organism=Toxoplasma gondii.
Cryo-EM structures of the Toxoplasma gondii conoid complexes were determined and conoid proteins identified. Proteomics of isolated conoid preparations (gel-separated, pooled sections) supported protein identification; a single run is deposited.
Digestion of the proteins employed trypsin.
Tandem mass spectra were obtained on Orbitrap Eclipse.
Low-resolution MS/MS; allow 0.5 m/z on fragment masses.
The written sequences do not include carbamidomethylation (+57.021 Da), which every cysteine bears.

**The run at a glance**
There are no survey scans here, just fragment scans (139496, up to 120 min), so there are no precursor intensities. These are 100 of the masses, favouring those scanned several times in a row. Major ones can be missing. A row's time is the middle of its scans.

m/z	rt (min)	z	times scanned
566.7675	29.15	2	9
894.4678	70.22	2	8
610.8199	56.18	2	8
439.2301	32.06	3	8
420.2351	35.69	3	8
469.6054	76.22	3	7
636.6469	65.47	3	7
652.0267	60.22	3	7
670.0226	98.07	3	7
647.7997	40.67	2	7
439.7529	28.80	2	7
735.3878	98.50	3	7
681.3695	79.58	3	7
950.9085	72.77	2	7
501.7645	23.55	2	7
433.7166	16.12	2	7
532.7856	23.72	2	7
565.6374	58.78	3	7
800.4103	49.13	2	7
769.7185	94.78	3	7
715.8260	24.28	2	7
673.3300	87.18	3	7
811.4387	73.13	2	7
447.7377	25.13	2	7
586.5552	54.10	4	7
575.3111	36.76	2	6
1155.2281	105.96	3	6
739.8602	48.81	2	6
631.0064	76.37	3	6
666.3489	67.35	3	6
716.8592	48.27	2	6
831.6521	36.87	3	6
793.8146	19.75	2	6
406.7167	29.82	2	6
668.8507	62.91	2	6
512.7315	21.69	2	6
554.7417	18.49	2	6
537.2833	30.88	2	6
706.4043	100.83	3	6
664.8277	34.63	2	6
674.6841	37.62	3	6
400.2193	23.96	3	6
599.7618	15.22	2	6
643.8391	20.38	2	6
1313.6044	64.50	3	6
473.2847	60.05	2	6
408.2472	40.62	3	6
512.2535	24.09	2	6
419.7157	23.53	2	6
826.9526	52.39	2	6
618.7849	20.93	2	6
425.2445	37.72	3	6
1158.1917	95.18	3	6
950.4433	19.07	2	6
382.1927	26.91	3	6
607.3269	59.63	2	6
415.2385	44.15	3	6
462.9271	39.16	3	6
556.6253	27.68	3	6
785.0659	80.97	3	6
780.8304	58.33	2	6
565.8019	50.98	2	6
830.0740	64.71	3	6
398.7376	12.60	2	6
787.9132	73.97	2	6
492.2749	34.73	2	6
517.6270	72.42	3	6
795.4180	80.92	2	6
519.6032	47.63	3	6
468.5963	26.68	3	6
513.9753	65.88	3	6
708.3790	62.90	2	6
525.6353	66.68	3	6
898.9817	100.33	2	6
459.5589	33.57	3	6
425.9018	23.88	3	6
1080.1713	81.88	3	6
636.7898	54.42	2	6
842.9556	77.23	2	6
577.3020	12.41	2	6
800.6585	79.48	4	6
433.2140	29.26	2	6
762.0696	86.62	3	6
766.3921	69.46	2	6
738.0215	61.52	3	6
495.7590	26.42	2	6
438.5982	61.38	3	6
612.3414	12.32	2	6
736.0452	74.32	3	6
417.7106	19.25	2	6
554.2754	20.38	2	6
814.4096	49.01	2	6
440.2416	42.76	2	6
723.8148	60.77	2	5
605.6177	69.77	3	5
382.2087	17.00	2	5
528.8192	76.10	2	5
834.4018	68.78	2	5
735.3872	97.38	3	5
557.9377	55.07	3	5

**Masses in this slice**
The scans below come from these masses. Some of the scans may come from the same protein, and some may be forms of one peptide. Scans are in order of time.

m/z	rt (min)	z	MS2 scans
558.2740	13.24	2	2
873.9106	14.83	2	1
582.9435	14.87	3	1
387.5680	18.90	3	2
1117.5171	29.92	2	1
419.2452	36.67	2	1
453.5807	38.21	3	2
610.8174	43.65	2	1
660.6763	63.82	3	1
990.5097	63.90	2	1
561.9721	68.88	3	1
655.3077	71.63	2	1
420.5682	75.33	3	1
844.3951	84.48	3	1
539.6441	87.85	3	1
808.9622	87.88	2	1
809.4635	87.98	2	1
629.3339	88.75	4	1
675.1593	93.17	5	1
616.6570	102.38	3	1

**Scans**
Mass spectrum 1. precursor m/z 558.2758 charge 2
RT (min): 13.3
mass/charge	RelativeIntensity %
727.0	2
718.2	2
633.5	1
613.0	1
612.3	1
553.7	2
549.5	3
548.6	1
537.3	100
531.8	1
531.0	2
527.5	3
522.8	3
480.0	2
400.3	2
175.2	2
Match: TGGSGDAAVPQR, uncertain
From: Adaptin n terminal region domain-containing protein (TGME49_221940, S8GJK1), if the peptide is right
Matched peaks:
p-H2O²⁺ 549.5

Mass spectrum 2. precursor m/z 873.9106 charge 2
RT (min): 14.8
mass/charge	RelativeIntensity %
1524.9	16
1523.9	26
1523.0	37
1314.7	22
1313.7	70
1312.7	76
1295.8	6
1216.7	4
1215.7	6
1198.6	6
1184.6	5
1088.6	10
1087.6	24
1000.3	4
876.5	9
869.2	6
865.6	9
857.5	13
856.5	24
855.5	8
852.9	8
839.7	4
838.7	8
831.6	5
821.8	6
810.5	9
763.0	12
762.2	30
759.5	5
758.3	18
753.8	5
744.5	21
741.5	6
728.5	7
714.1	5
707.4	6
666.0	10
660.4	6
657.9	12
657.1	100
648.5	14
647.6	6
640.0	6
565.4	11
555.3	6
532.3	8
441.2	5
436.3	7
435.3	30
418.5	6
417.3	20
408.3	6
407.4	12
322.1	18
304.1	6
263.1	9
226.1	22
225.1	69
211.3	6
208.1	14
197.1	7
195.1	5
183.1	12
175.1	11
Match: SHPLPQSQNPEDQNR, secure
From: Adaptin n terminal region domain-containing protein (TGME49_221940, S8GJK1)
Matched peaks:
y11²⁺ 657.1
y11 1312.7
y11+i 1313.7
b2 225.1
y13 1523.0
y13²⁺ 762.2
b4 435.3
y13+i 1523.9
y9 1087.6
y3 or b4-H2O 417.3
b3 322.1
y6 758.3
b2-NH3 208.1
a4 407.4
y1 175.1
b12²⁺ 666.0
y9+i 1088.6
b5 or y4 532.3
y7-NH3 855.5
a2 197.1
b4+i 436.3
b6 660.4
b3-H2O 304.1
y6-NH3 741.5
y6+i 759.5
y8 1000.3

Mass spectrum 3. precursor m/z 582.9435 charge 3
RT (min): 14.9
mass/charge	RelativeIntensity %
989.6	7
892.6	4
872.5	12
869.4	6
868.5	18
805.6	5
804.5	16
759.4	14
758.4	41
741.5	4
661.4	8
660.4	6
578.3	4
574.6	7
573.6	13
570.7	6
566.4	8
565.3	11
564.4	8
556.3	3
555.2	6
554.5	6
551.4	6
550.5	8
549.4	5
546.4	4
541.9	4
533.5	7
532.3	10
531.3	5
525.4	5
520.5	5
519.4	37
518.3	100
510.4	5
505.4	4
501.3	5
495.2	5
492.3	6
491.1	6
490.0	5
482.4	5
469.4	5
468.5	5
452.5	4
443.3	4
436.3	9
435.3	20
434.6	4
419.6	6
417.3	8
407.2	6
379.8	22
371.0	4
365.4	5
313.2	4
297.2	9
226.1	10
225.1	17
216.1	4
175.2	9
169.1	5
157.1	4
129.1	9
The same neutral mass as scan 2, in a different charge state and at about the same time. Recurring here: that scan's b2, b4, b6, y1 and y6.
Match: SHPLPQSQNPEDQNR, secure
From: Adaptin n terminal region domain-containing protein (TGME49_221940, S8GJK1)
Matched peaks:
y6 758.4
y6²⁺ 379.8
b4 435.3
b2 225.1
y6+i 759.4
y7 872.5
y4 or b5 532.3
y1 175.2
y5 661.4
b9 989.6
b6 660.4

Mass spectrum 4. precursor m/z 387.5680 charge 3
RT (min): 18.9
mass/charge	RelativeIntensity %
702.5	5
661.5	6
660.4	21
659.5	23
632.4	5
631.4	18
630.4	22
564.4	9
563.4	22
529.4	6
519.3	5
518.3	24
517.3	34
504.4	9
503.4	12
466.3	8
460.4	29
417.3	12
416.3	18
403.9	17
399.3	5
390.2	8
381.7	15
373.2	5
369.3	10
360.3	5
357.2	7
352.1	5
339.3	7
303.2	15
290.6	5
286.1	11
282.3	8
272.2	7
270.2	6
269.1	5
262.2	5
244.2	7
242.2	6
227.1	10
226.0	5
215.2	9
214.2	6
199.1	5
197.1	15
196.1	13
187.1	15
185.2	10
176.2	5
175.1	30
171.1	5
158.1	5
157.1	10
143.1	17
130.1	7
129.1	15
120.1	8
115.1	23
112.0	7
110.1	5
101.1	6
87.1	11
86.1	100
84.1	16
Match: QLLSRPPPPR, secure
From: Adaptin n terminal region domain-containing protein (TGME49_221940, S8GJK1)
Matched peaks:
immonium L/I 86.1
y1 175.1
y8²⁺ 460.4
y5 563.4
y7²⁺ 403.9
p-H2O³⁺ 381.7
y3 369.3
y1-H2O 157.1
y3²⁺ 185.2
y5+i 564.4
y5²⁺ 282.3
y4 466.3
y2 272.2
a2 214.2
a1 101.1
b2 242.2
y6²⁺ 360.3

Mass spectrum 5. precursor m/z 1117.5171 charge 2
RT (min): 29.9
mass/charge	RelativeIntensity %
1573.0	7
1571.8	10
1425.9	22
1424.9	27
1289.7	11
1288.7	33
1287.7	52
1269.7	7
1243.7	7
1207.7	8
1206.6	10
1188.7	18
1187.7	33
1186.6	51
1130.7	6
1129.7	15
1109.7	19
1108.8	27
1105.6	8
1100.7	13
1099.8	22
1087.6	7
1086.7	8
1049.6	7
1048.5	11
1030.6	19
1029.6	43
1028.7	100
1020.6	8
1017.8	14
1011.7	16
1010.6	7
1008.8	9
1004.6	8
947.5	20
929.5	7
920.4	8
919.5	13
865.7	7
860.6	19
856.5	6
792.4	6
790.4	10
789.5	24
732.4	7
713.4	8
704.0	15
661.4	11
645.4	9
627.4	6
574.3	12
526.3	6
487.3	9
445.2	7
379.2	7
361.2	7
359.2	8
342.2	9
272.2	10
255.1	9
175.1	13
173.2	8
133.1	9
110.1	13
Match: SLCGSGTFHTGTPAAGASSGASPR, secure
From: Adaptin n terminal region domain-containing protein (TGME49_221940, S8GJK1)
Matched peaks:
y12 1028.7
y15 1287.7
y14 1186.6
y12+i 1029.6
y15+i 1288.7
y14+i 1187.7
p-H2O²⁺ 1108.8
y16 1424.9
y9 789.5
y16+i 1425.9
b9 947.5
y10 860.6
y16-H2O²⁺ 704.0
y13 1129.7
y22²⁺ 1017.8
y1 175.1
a9 919.5
immonium H 110.1
y6 574.3
b10 1048.5
y7 661.4
b12 1206.6
y2 272.2
y17 1571.8
y9+i 790.4
y2-NH3 255.1
b5-H2O or y5 487.3
y22-H2O²⁺ 1008.8
y3-NH3 342.2
b7-H2O 645.4
b11 1105.6
a10 1020.6
a2 173.2
y3 359.2
b12+i 1207.7
b10+i 1049.6
y17+i 1573.0
y15-H2O 1269.7
y12-H2O 1010.6
b9-H2O 929.5
b3 361.2
y8 732.4
y13+i 1130.7
b8-H2O 792.4
y19-H2O²⁺ 856.5

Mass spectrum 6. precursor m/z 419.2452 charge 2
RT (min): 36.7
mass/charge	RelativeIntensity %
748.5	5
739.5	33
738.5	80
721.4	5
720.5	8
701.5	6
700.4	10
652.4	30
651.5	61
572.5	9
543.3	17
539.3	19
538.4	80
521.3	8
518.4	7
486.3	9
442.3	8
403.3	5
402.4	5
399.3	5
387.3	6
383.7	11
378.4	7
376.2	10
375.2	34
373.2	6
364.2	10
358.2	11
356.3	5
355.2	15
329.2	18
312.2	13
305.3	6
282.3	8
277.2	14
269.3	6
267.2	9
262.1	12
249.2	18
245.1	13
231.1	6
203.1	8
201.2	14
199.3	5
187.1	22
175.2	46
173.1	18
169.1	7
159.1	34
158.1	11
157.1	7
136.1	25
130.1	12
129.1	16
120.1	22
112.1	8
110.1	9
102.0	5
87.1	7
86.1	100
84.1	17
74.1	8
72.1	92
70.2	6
Match: VSLYLSR, secure
From: Adaptin n terminal region domain-containing protein (TGME49_221940, S8GJK1)
Matched peaks:
immonium L/I 86.1
y6 738.5
y4 538.4
y5 651.5
y1 175.2
a2 159.1
y3 375.2
y6+i 739.5
y5+i 652.4
immonium Y 136.1
b2 187.1
y4+i 539.3
y2 262.1
y1-NH3 158.1
y3+i 376.2
y6-H2O 720.5
b3-H2O 282.3
y4-NH3 521.3
b2-H2O 169.1
y1-H2O 157.1

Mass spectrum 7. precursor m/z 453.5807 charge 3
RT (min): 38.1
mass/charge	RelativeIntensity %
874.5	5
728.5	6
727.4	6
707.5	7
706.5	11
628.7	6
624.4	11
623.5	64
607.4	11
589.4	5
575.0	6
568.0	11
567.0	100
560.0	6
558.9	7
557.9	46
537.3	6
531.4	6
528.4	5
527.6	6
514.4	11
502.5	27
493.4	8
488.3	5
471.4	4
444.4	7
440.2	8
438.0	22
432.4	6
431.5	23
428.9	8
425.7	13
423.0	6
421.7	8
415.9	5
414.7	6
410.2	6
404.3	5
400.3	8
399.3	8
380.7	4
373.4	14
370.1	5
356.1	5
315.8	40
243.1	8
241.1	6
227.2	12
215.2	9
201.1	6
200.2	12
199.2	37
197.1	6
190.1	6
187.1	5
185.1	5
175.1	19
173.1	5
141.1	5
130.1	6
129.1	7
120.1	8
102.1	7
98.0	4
Match: LLEEEDVSLRR, secure
From: Adaptin n terminal region domain-containing protein (TGME49_221940, S8GJK1)
Matched peaks:
y9²⁺ 567.0
y10²⁺ 623.5
y9-H2O²⁺ 557.9
y5²⁺ 315.8
a2 199.2
y8²⁺ 502.5
y7²⁺ 438.0
y1 175.1
y6²⁺ 373.4
b2 227.2
y4-NH3 514.4
y8-H2O²⁺ 493.4
y3 444.4
b7²⁺ 414.7
y4 531.4
y7 874.5

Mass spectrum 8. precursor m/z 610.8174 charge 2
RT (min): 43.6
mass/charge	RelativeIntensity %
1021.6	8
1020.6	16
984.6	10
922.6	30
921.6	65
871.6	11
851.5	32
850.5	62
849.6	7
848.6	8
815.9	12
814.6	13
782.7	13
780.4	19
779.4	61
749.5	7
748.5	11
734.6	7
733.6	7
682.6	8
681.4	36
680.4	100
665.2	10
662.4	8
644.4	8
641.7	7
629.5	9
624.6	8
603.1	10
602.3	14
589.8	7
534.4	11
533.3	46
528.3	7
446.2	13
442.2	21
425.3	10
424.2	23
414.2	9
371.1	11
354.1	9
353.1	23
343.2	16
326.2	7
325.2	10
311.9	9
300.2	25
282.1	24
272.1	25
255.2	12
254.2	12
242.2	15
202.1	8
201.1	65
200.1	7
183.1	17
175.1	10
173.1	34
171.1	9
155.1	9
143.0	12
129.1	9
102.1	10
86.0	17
Match: EAVAAVFSSSPR, secure
From: Adaptin n terminal region domain-containing protein (TGME49_221940, S8GJK1)
Matched peaks:
y6 680.4
y9 921.6
b2 201.1
y8 850.5
y7 779.4
y5 533.3
y6+i 681.4
a2 173.1
y8+i 851.5
y9+i 922.6
b3 300.2
a3 or y2 272.1
b3-H2O 282.1
b4-H2O 353.1
b5-H2O 424.2
b5 442.2
y7+i 780.4
b2-H2O 183.1
a4 343.2
y10 1020.6
y4 446.2
y2-NH3 255.2
y2-H2O 254.2
y5+i 534.4
b4 371.1
a1 102.1
y1 175.1
a5 414.2
y6-H2O 662.4
y10+i 1021.6

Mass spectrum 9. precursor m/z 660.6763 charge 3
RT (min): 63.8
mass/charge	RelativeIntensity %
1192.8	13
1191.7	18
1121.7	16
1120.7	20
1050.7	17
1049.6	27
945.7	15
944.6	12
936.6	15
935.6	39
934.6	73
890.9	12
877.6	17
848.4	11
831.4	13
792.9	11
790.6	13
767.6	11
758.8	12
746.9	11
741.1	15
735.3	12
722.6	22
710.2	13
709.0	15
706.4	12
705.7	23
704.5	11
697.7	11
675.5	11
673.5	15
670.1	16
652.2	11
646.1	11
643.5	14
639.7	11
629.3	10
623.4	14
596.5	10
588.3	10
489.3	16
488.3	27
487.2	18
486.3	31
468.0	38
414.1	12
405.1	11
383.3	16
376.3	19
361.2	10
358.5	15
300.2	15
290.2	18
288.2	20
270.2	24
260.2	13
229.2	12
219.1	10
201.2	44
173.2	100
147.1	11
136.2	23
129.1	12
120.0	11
Match: SLSLVAAM(ox)AADPDVHPELK, secure
From: Adaptin n terminal region domain-containing protein (TGME49_221940, S8GJK1)
Matched peaks:
a2 173.2
y8 934.6
b2 201.2
y8+i 935.6
y8²⁺ 468.0
y4 486.3
y9 1049.6
b3-H2O 270.2
y13²⁺ 705.7
y6 722.6
b3 288.2
y10 1120.7
y11 1191.7
y9+i 1050.7
b4-H2O 383.3
y10+i 1121.7
y12²⁺ 670.1
y14²⁺ 741.1
y5 623.4
y11+i 1192.8
y2 260.2
y15²⁺ 790.6
y6-H2O 704.5
y1 147.1
y11²⁺ 596.5

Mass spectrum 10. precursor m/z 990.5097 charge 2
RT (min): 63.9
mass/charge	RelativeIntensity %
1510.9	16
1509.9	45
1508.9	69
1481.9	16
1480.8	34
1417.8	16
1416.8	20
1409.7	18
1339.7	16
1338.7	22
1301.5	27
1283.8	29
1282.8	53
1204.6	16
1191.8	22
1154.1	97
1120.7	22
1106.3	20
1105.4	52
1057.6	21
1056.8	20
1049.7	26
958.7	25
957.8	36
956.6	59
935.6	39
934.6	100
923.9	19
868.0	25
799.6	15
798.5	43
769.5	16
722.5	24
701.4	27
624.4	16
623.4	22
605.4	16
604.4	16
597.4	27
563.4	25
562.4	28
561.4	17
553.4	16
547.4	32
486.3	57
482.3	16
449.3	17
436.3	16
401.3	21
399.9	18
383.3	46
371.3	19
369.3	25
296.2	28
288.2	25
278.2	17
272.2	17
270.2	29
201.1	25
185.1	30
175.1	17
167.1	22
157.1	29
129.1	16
Same neutral mass as scan 9, in a different charge state and at about the same time. The peaks in common include scan 9's b3, y4, y5, y6, y8, y9, y10 and y11.
Match: SLSLVAAM(ox)AADPDVHPELK, secure
From: Adaptin n terminal region domain-containing protein (TGME49_221940, S8GJK1)
Matched peaks:
y8 934.6
y4 486.3
b4-H2O 383.3
y8+i 935.6
y14 1480.8
b3-H2O 270.2
y9 1049.7
b3 288.2
b2 201.1
y6 722.5
y11 1191.8
y5 623.4
y12 1338.7
y10 1120.7
b4 401.3
y3-H2O 371.3
y13 1409.7
y5-H2O 605.4
b5-H2O 482.3
b6-H2O 553.4
y1-H2O 129.1
y14+i 1481.9

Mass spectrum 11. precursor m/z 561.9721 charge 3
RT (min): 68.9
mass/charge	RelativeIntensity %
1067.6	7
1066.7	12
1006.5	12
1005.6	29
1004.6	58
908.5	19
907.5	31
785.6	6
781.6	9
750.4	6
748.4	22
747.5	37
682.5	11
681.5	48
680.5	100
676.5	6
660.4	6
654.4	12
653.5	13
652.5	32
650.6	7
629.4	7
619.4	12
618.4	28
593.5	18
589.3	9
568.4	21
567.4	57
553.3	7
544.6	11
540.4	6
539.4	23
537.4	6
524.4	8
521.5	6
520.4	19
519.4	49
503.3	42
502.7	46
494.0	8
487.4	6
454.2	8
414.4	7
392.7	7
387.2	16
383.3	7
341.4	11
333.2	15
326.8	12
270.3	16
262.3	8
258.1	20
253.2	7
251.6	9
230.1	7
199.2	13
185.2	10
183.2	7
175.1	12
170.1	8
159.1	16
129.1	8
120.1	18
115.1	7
Match: LRPSLLPCEVWASR, secure
From: Adaptin n terminal region domain-containing protein (TGME49_221940, S8GJK1)
Matched peaks:
b6 680.5
y8 1004.6
b5 567.4
y4 519.4
b6+i 681.5
y8²⁺ 502.7
y6 747.5
a6 652.5
y7 907.5
y8+i 1005.6
y5 618.4
a5 539.4
y6+i 748.4
b5+i 568.4
y7+i 908.5
y4+i 520.4
immonium W 159.1
b2 270.3
y3 333.2
b9 1066.7
y5+i 619.4
y1 175.1
y2 262.3
y7²⁺ or b4 454.2
y13³⁺ 524.4
y8-H2O²⁺ 494.0
b2-NH3 253.2
b9+i 1067.6
y11-H2O²⁺ 650.6
b11²⁺ 676.5

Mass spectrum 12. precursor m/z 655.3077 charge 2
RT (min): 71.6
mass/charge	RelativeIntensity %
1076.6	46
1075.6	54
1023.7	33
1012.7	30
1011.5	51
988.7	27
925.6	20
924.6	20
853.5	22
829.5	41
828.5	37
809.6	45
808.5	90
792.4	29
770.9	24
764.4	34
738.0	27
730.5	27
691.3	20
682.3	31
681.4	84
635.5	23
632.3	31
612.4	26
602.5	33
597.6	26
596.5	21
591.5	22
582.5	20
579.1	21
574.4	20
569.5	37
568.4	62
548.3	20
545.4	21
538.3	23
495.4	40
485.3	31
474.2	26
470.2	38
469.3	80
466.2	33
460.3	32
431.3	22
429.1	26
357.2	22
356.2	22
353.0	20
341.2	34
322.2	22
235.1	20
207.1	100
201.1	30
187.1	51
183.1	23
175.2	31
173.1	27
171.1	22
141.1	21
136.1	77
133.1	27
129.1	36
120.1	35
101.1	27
Match: AYSCM(ox)LVFFR, secure
From: Adaptin n terminal region domain-containing protein (TGME49_221940, S8GJK1)
Matched peaks:
a2 207.1
y5 681.4
y3 469.3
immonium Y 136.1
y4 568.4
y8 1075.6
y8+i 1076.6
y6 828.5
immonium F 120.1
y5²⁺ 341.2
y1 175.2
y5+i 682.3
y8²⁺ 538.3
b3 or y2 322.2
b2 235.1

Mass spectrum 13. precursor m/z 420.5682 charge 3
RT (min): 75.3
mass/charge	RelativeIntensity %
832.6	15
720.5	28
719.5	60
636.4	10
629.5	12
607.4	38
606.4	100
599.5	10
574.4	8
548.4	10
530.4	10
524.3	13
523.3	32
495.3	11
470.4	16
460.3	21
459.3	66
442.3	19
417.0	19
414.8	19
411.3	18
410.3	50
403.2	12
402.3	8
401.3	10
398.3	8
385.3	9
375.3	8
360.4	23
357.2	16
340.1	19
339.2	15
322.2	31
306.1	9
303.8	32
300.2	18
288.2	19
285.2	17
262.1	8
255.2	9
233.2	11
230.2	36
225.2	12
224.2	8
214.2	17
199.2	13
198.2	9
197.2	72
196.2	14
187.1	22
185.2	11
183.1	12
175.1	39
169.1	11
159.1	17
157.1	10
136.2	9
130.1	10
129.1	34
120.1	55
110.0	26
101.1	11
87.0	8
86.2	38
Match: QIDALLFHFR, secure
From: Adaptin n terminal region domain-containing protein (TGME49_221940, S8GJK1)
Matched peaks:
y4 606.4
y3 459.3
y5 719.5
immonium F 120.1
y1 175.1
immonium L/I 86.2
y4+i 607.4
y3²⁺ 230.2
y4²⁺ 303.8
b5-H2O 523.3
y2 322.2
y5+i 720.5
immonium H 110.0
y5²⁺ 360.4
y3+i 460.3
y6²⁺ 417.0
y3-NH3 442.3
b3-NH3 340.1
p-H2O³⁺ 414.8
a2 214.2
b3 357.2
b3-H2O 339.2
y6 832.6
b5-H2O+i 524.3
b2-NH3 225.2
a1 101.1
y1-H2O 157.1
b7²⁺ 401.3
b6-H2O 636.4
b2-H2O 224.2
b5-H2O²⁺ 262.1

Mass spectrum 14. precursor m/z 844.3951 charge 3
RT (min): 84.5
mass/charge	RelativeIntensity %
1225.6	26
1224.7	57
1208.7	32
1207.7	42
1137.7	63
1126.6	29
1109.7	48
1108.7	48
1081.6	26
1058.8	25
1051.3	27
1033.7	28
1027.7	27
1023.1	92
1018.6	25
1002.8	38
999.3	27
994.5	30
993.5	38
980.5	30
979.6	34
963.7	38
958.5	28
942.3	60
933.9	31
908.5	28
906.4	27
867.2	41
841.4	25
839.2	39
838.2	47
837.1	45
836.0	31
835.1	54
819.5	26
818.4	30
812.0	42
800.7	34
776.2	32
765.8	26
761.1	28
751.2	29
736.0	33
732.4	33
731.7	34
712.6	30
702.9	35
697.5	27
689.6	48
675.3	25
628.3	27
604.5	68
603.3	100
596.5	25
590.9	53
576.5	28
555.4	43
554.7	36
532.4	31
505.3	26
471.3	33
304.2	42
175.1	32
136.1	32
Match: DETWVHVIQVVSGSSSSEPSDER as its M+1 isotope, secure
From: Adaptin n terminal region domain-containing protein (TGME49_221940, S8GJK1)
Matched peaks:
y5 603.3
y11 1137.7
y12 1224.7
b9 1108.7
p-H2O³⁺ 838.2
b10 1207.7
y2 304.2
y9 993.5
y6 732.4
b10+i 1208.7
y15²⁺ 776.2
y1 175.1
b4 532.4
y9+i 994.5
y8 906.4
b12²⁺ 697.5
y12+i 1225.6

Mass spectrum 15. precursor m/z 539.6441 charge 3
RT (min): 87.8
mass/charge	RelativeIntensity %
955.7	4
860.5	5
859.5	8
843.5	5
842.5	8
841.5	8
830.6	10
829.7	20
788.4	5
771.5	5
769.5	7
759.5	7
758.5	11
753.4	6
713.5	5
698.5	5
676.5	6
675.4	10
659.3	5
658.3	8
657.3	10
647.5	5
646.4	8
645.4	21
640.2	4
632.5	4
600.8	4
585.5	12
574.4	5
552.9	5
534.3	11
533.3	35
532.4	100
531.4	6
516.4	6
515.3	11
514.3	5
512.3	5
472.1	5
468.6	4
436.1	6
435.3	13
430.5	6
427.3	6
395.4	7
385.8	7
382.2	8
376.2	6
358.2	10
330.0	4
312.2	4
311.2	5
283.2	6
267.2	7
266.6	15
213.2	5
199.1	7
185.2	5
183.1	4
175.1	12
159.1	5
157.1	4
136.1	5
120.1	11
Match: QFVAQTLALLPPYR, secure
From: Adaptin n terminal region domain-containing protein (TGME49_221940, S8GJK1)
Matched peaks:
y4 532.4
y4+i 533.3
y5 645.4
y7 829.7
y4²⁺ 266.6
y3 435.3
y1 175.1
y6 758.5
y4-NH3 515.3
immonium F 120.1
b6 675.4
b3-NH3 358.2
b6-H2O 657.3
y7+i 830.6
b8 859.5
y5+i 646.4
b8-NH3 842.5
b8-H2O 841.5
y6+i 759.5
b7-NH3 771.5
b8+i 860.5
b8-NH3+i 843.5
b7 788.4
immonium Y 136.1
b5 574.4

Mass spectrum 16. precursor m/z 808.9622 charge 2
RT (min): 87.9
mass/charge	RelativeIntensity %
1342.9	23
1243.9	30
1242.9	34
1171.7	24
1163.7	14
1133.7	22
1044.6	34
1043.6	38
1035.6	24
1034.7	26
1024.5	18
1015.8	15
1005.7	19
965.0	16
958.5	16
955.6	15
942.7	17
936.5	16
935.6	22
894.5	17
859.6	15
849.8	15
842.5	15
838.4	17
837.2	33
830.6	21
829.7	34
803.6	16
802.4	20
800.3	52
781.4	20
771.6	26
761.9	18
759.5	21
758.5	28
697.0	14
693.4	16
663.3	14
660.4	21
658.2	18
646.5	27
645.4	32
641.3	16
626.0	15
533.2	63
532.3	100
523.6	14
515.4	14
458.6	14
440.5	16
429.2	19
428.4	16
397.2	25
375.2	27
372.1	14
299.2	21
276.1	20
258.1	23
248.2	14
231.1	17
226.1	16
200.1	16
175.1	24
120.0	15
The same neutral mass as scan 15, at another charge and at about the same time. Shared peaks include that scan's b8, y1, y4, y5, y6 and y7.
Match: QFVAQTLALLPPYR, secure
From: Adaptin n terminal region domain-containing protein (TGME49_221940, S8GJK1)
Matched peaks:
y4 532.3
p-H2O²⁺ 800.3
y9 1043.6
y7 829.7
y11 1242.9
y5 645.4
y11+i 1243.9
y6 758.5
b3 375.2
y1 175.1
y10 1171.7
b2-H2O 258.1
y7+i 830.6
b2 276.1
b4-NH3 429.2
y8 942.7
immonium F 120.0
b8 859.6
b9-NH3 955.6
b8-NH3 842.5
a2 248.2

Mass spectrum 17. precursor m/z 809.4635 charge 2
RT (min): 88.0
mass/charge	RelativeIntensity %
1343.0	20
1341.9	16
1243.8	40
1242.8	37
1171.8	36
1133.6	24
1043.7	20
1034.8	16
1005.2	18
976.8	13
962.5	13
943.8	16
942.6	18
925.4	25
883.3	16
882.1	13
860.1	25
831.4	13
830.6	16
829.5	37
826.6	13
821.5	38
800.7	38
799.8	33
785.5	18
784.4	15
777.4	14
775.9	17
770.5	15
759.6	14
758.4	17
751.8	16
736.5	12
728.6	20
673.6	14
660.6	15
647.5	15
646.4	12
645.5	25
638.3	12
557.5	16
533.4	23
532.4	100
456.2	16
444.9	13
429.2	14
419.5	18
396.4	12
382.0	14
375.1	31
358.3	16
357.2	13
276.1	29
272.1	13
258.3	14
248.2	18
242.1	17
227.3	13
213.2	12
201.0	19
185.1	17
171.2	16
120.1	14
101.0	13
Match: QFVAQTLALLPPYR as its M+1 isotope, secure
From: Adaptin n terminal region domain-containing protein (TGME49_221940, S8GJK1)
Matched peaks:
y4 532.4
y7 829.5
y11 1242.8
y10 1171.8
p-H2O²⁺ 799.8
b3 375.1
b2 276.1
y5 645.5
y4+i 533.4
y9 1043.7
y8 942.6
a2 248.2
y6 758.4
y7+i 830.6
b3-NH3 358.3
y12 1341.9
b7-H2O 770.5
a6 647.5
immonium F 120.1
b4-NH3 429.2
b3-H2O 357.2
y5+i 646.4

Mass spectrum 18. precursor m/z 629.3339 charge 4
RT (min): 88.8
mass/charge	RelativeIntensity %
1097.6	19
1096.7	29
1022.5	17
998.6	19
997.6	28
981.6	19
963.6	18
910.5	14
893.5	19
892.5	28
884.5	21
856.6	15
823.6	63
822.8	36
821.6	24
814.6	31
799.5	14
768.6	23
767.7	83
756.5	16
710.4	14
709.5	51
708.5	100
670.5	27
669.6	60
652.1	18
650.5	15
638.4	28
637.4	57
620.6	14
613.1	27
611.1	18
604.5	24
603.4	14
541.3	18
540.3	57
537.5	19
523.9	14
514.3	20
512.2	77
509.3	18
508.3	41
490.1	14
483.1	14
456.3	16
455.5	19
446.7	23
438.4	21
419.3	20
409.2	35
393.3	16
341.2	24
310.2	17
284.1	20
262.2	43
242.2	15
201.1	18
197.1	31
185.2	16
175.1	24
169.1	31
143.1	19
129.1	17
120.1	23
Match: LAHAFPADSAPVLQVLQELHDSR, secure
From: Adaptin n terminal region domain-containing protein (TGME49_221940, S8GJK1)
Matched peaks:
b7 708.5
y13²⁺ 767.7
y13³⁺ 512.2
b8 823.6
y11²⁺ 669.6
b5 540.3
b6 637.4
b7+i 709.5
y2 262.2
b4²⁺ 197.1
y9 1096.7
b6+i 638.4
b9-H2O 892.5
y8 997.6
y1 175.1
immonium F 120.1
y7 884.5
y4 514.3
b10 981.6
y9+i 1097.6
b9-H2O+i 893.5
y8+i 998.6
b10-H2O 963.6
b5+i 541.3
y6 756.5
b4 393.3
b2 185.2
b9 910.5

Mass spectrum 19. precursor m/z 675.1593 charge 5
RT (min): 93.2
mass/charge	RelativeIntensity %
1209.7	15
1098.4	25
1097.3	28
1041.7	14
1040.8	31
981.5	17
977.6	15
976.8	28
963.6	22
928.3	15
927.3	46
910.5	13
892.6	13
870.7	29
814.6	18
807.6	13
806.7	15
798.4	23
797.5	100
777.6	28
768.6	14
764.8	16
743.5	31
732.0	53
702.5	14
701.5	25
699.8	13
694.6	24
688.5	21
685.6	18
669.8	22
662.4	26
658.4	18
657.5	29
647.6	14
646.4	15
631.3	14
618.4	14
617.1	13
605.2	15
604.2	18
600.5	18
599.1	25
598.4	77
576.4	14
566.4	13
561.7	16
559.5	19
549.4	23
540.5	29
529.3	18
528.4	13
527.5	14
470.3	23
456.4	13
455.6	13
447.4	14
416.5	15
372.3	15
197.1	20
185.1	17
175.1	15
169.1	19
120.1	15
Match: LAHAFPADSAPVLQVLQELHDSRDLELQTR as its M+2 isotope, secure
From: Adaptin n terminal region domain-containing protein (TGME49_221940, S8GJK1)
Matched peaks:
y20³⁺ 797.5
y18³⁺ 732.0
y15²⁺ 927.3
y17²⁺ 1040.8
y16²⁺ 976.8
y18²⁺ 1097.3
b4²⁺ 197.1
y9²⁺ 559.5
y11²⁺ 685.6
b10 981.5
b2 185.1
y5 646.4
y1 175.1
immonium F 120.1
y10²⁺ 617.1
b9 910.5

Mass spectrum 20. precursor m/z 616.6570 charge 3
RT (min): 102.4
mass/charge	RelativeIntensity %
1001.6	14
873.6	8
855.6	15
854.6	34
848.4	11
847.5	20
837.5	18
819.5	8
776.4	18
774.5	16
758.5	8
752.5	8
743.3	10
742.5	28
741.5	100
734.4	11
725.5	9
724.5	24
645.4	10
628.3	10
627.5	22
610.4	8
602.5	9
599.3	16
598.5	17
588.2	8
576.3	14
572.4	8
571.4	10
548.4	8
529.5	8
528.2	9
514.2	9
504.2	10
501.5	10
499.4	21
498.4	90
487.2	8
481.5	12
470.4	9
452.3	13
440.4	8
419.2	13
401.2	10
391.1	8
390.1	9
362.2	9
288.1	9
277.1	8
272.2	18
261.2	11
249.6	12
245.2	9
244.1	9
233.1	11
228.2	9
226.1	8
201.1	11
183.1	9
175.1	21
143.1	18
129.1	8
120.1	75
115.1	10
Match: AAEFLEDAFLNEPLLR, secure
From: Adaptin n terminal region domain-containing protein (TGME49_221940, S8GJK1)
Matched peaks:
y6 741.5
y4 498.4
immonium F 120.1
y7 854.6
y6+i 742.5
b13²⁺ or y6-NH3 724.5
y5 627.5
y1 175.1
y4+i 499.4
b8 847.5
b7 776.4
b2 143.1
b3 272.2
b15²⁺ or y7-NH3 837.5
y7+i 855.6
y8 1001.6
b4 419.2
b8+i 848.4
a2 115.1
b4-H2O or y3 401.2
y5+i 628.3
y8²⁺ 501.5
b11-H2O²⁺ 602.5
y2 288.1
y5-NH3 610.4
b7-H2O 758.5

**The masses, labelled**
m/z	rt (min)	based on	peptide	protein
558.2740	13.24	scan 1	TGGSGDAAVPQR (uncertain)	Adaptin n terminal region domain-containing protein (S8GJK1), if the peptide is right
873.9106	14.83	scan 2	SHPLPQSQNPEDQNR	Adaptin n terminal region domain-containing protein (S8GJK1)
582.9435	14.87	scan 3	SHPLPQSQNPEDQNR	Adaptin n terminal region domain-containing protein (S8GJK1)
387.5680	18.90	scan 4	QLLSRPPPPR	Adaptin n terminal region domain-containing protein (S8GJK1)
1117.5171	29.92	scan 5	SLCGSGTFHTGTPAAGASSGASPR	Adaptin n terminal region domain-containing protein (S8GJK1)
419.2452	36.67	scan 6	VSLYLSR	Adaptin n terminal region domain-containing protein (S8GJK1)
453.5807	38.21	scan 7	LLEEEDVSLRR	Adaptin n terminal region domain-containing protein (S8GJK1)
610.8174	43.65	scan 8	EAVAAVFSSSPR	Adaptin n terminal region domain-containing protein (S8GJK1)
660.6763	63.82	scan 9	SLSLVAAM(ox)AADPDVHPELK	Adaptin n terminal region domain-containing protein (S8GJK1)
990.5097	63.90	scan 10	SLSLVAAM(ox)AADPDVHPELK	Adaptin n terminal region domain-containing protein (S8GJK1)
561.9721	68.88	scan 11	LRPSLLPCEVWASR	Adaptin n terminal region domain-containing protein (S8GJK1)
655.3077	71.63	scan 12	AYSCM(ox)LVFFR	Adaptin n terminal region domain-containing protein (S8GJK1)
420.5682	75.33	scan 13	QIDALLFHFR	Adaptin n terminal region domain-containing protein (S8GJK1)
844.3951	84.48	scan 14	DETWVHVIQVVSGSSSSEPSDER as its M+1 isotope	Adaptin n terminal region domain-containing protein (S8GJK1)
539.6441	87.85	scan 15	QFVAQTLALLPPYR	Adaptin n terminal region domain-containing protein (S8GJK1)
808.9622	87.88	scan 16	QFVAQTLALLPPYR	Adaptin n terminal region domain-containing protein (S8GJK1)
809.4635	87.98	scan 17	QFVAQTLALLPPYR as its M+1 isotope	Adaptin n terminal region domain-containing protein (S8GJK1)
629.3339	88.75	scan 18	LAHAFPADSAPVLQVLQELHDSR	Adaptin n terminal region domain-containing protein (S8GJK1)
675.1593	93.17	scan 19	LAHAFPADSAPVLQVLQELHDSRDLELQTR as its M+2 isotope	Adaptin n terminal region domain-containing protein (S8GJK1)
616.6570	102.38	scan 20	AAEFLEDAFLNEPLLR	Adaptin n terminal region domain-containing protein (S8GJK1)

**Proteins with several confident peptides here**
- Scans 2, 3, 4, 5, 6, 7, 8, 9, 10, 11, 12, 13, 14, 15, 16, 17, 18, 19 and 20: 15 peptides of Adaptin n terminal region domain-containing protein (TGME49_221940, S8GJK1). These scans cover residues 172-195, 466-484, 493-503, 574-596, 626-641, 663-672, 717-746, 760-773, 776-785, 821-832, 964-978, 1188-1211 and 1243-1249 of its 1348 residues. Scan 1 may belong here too.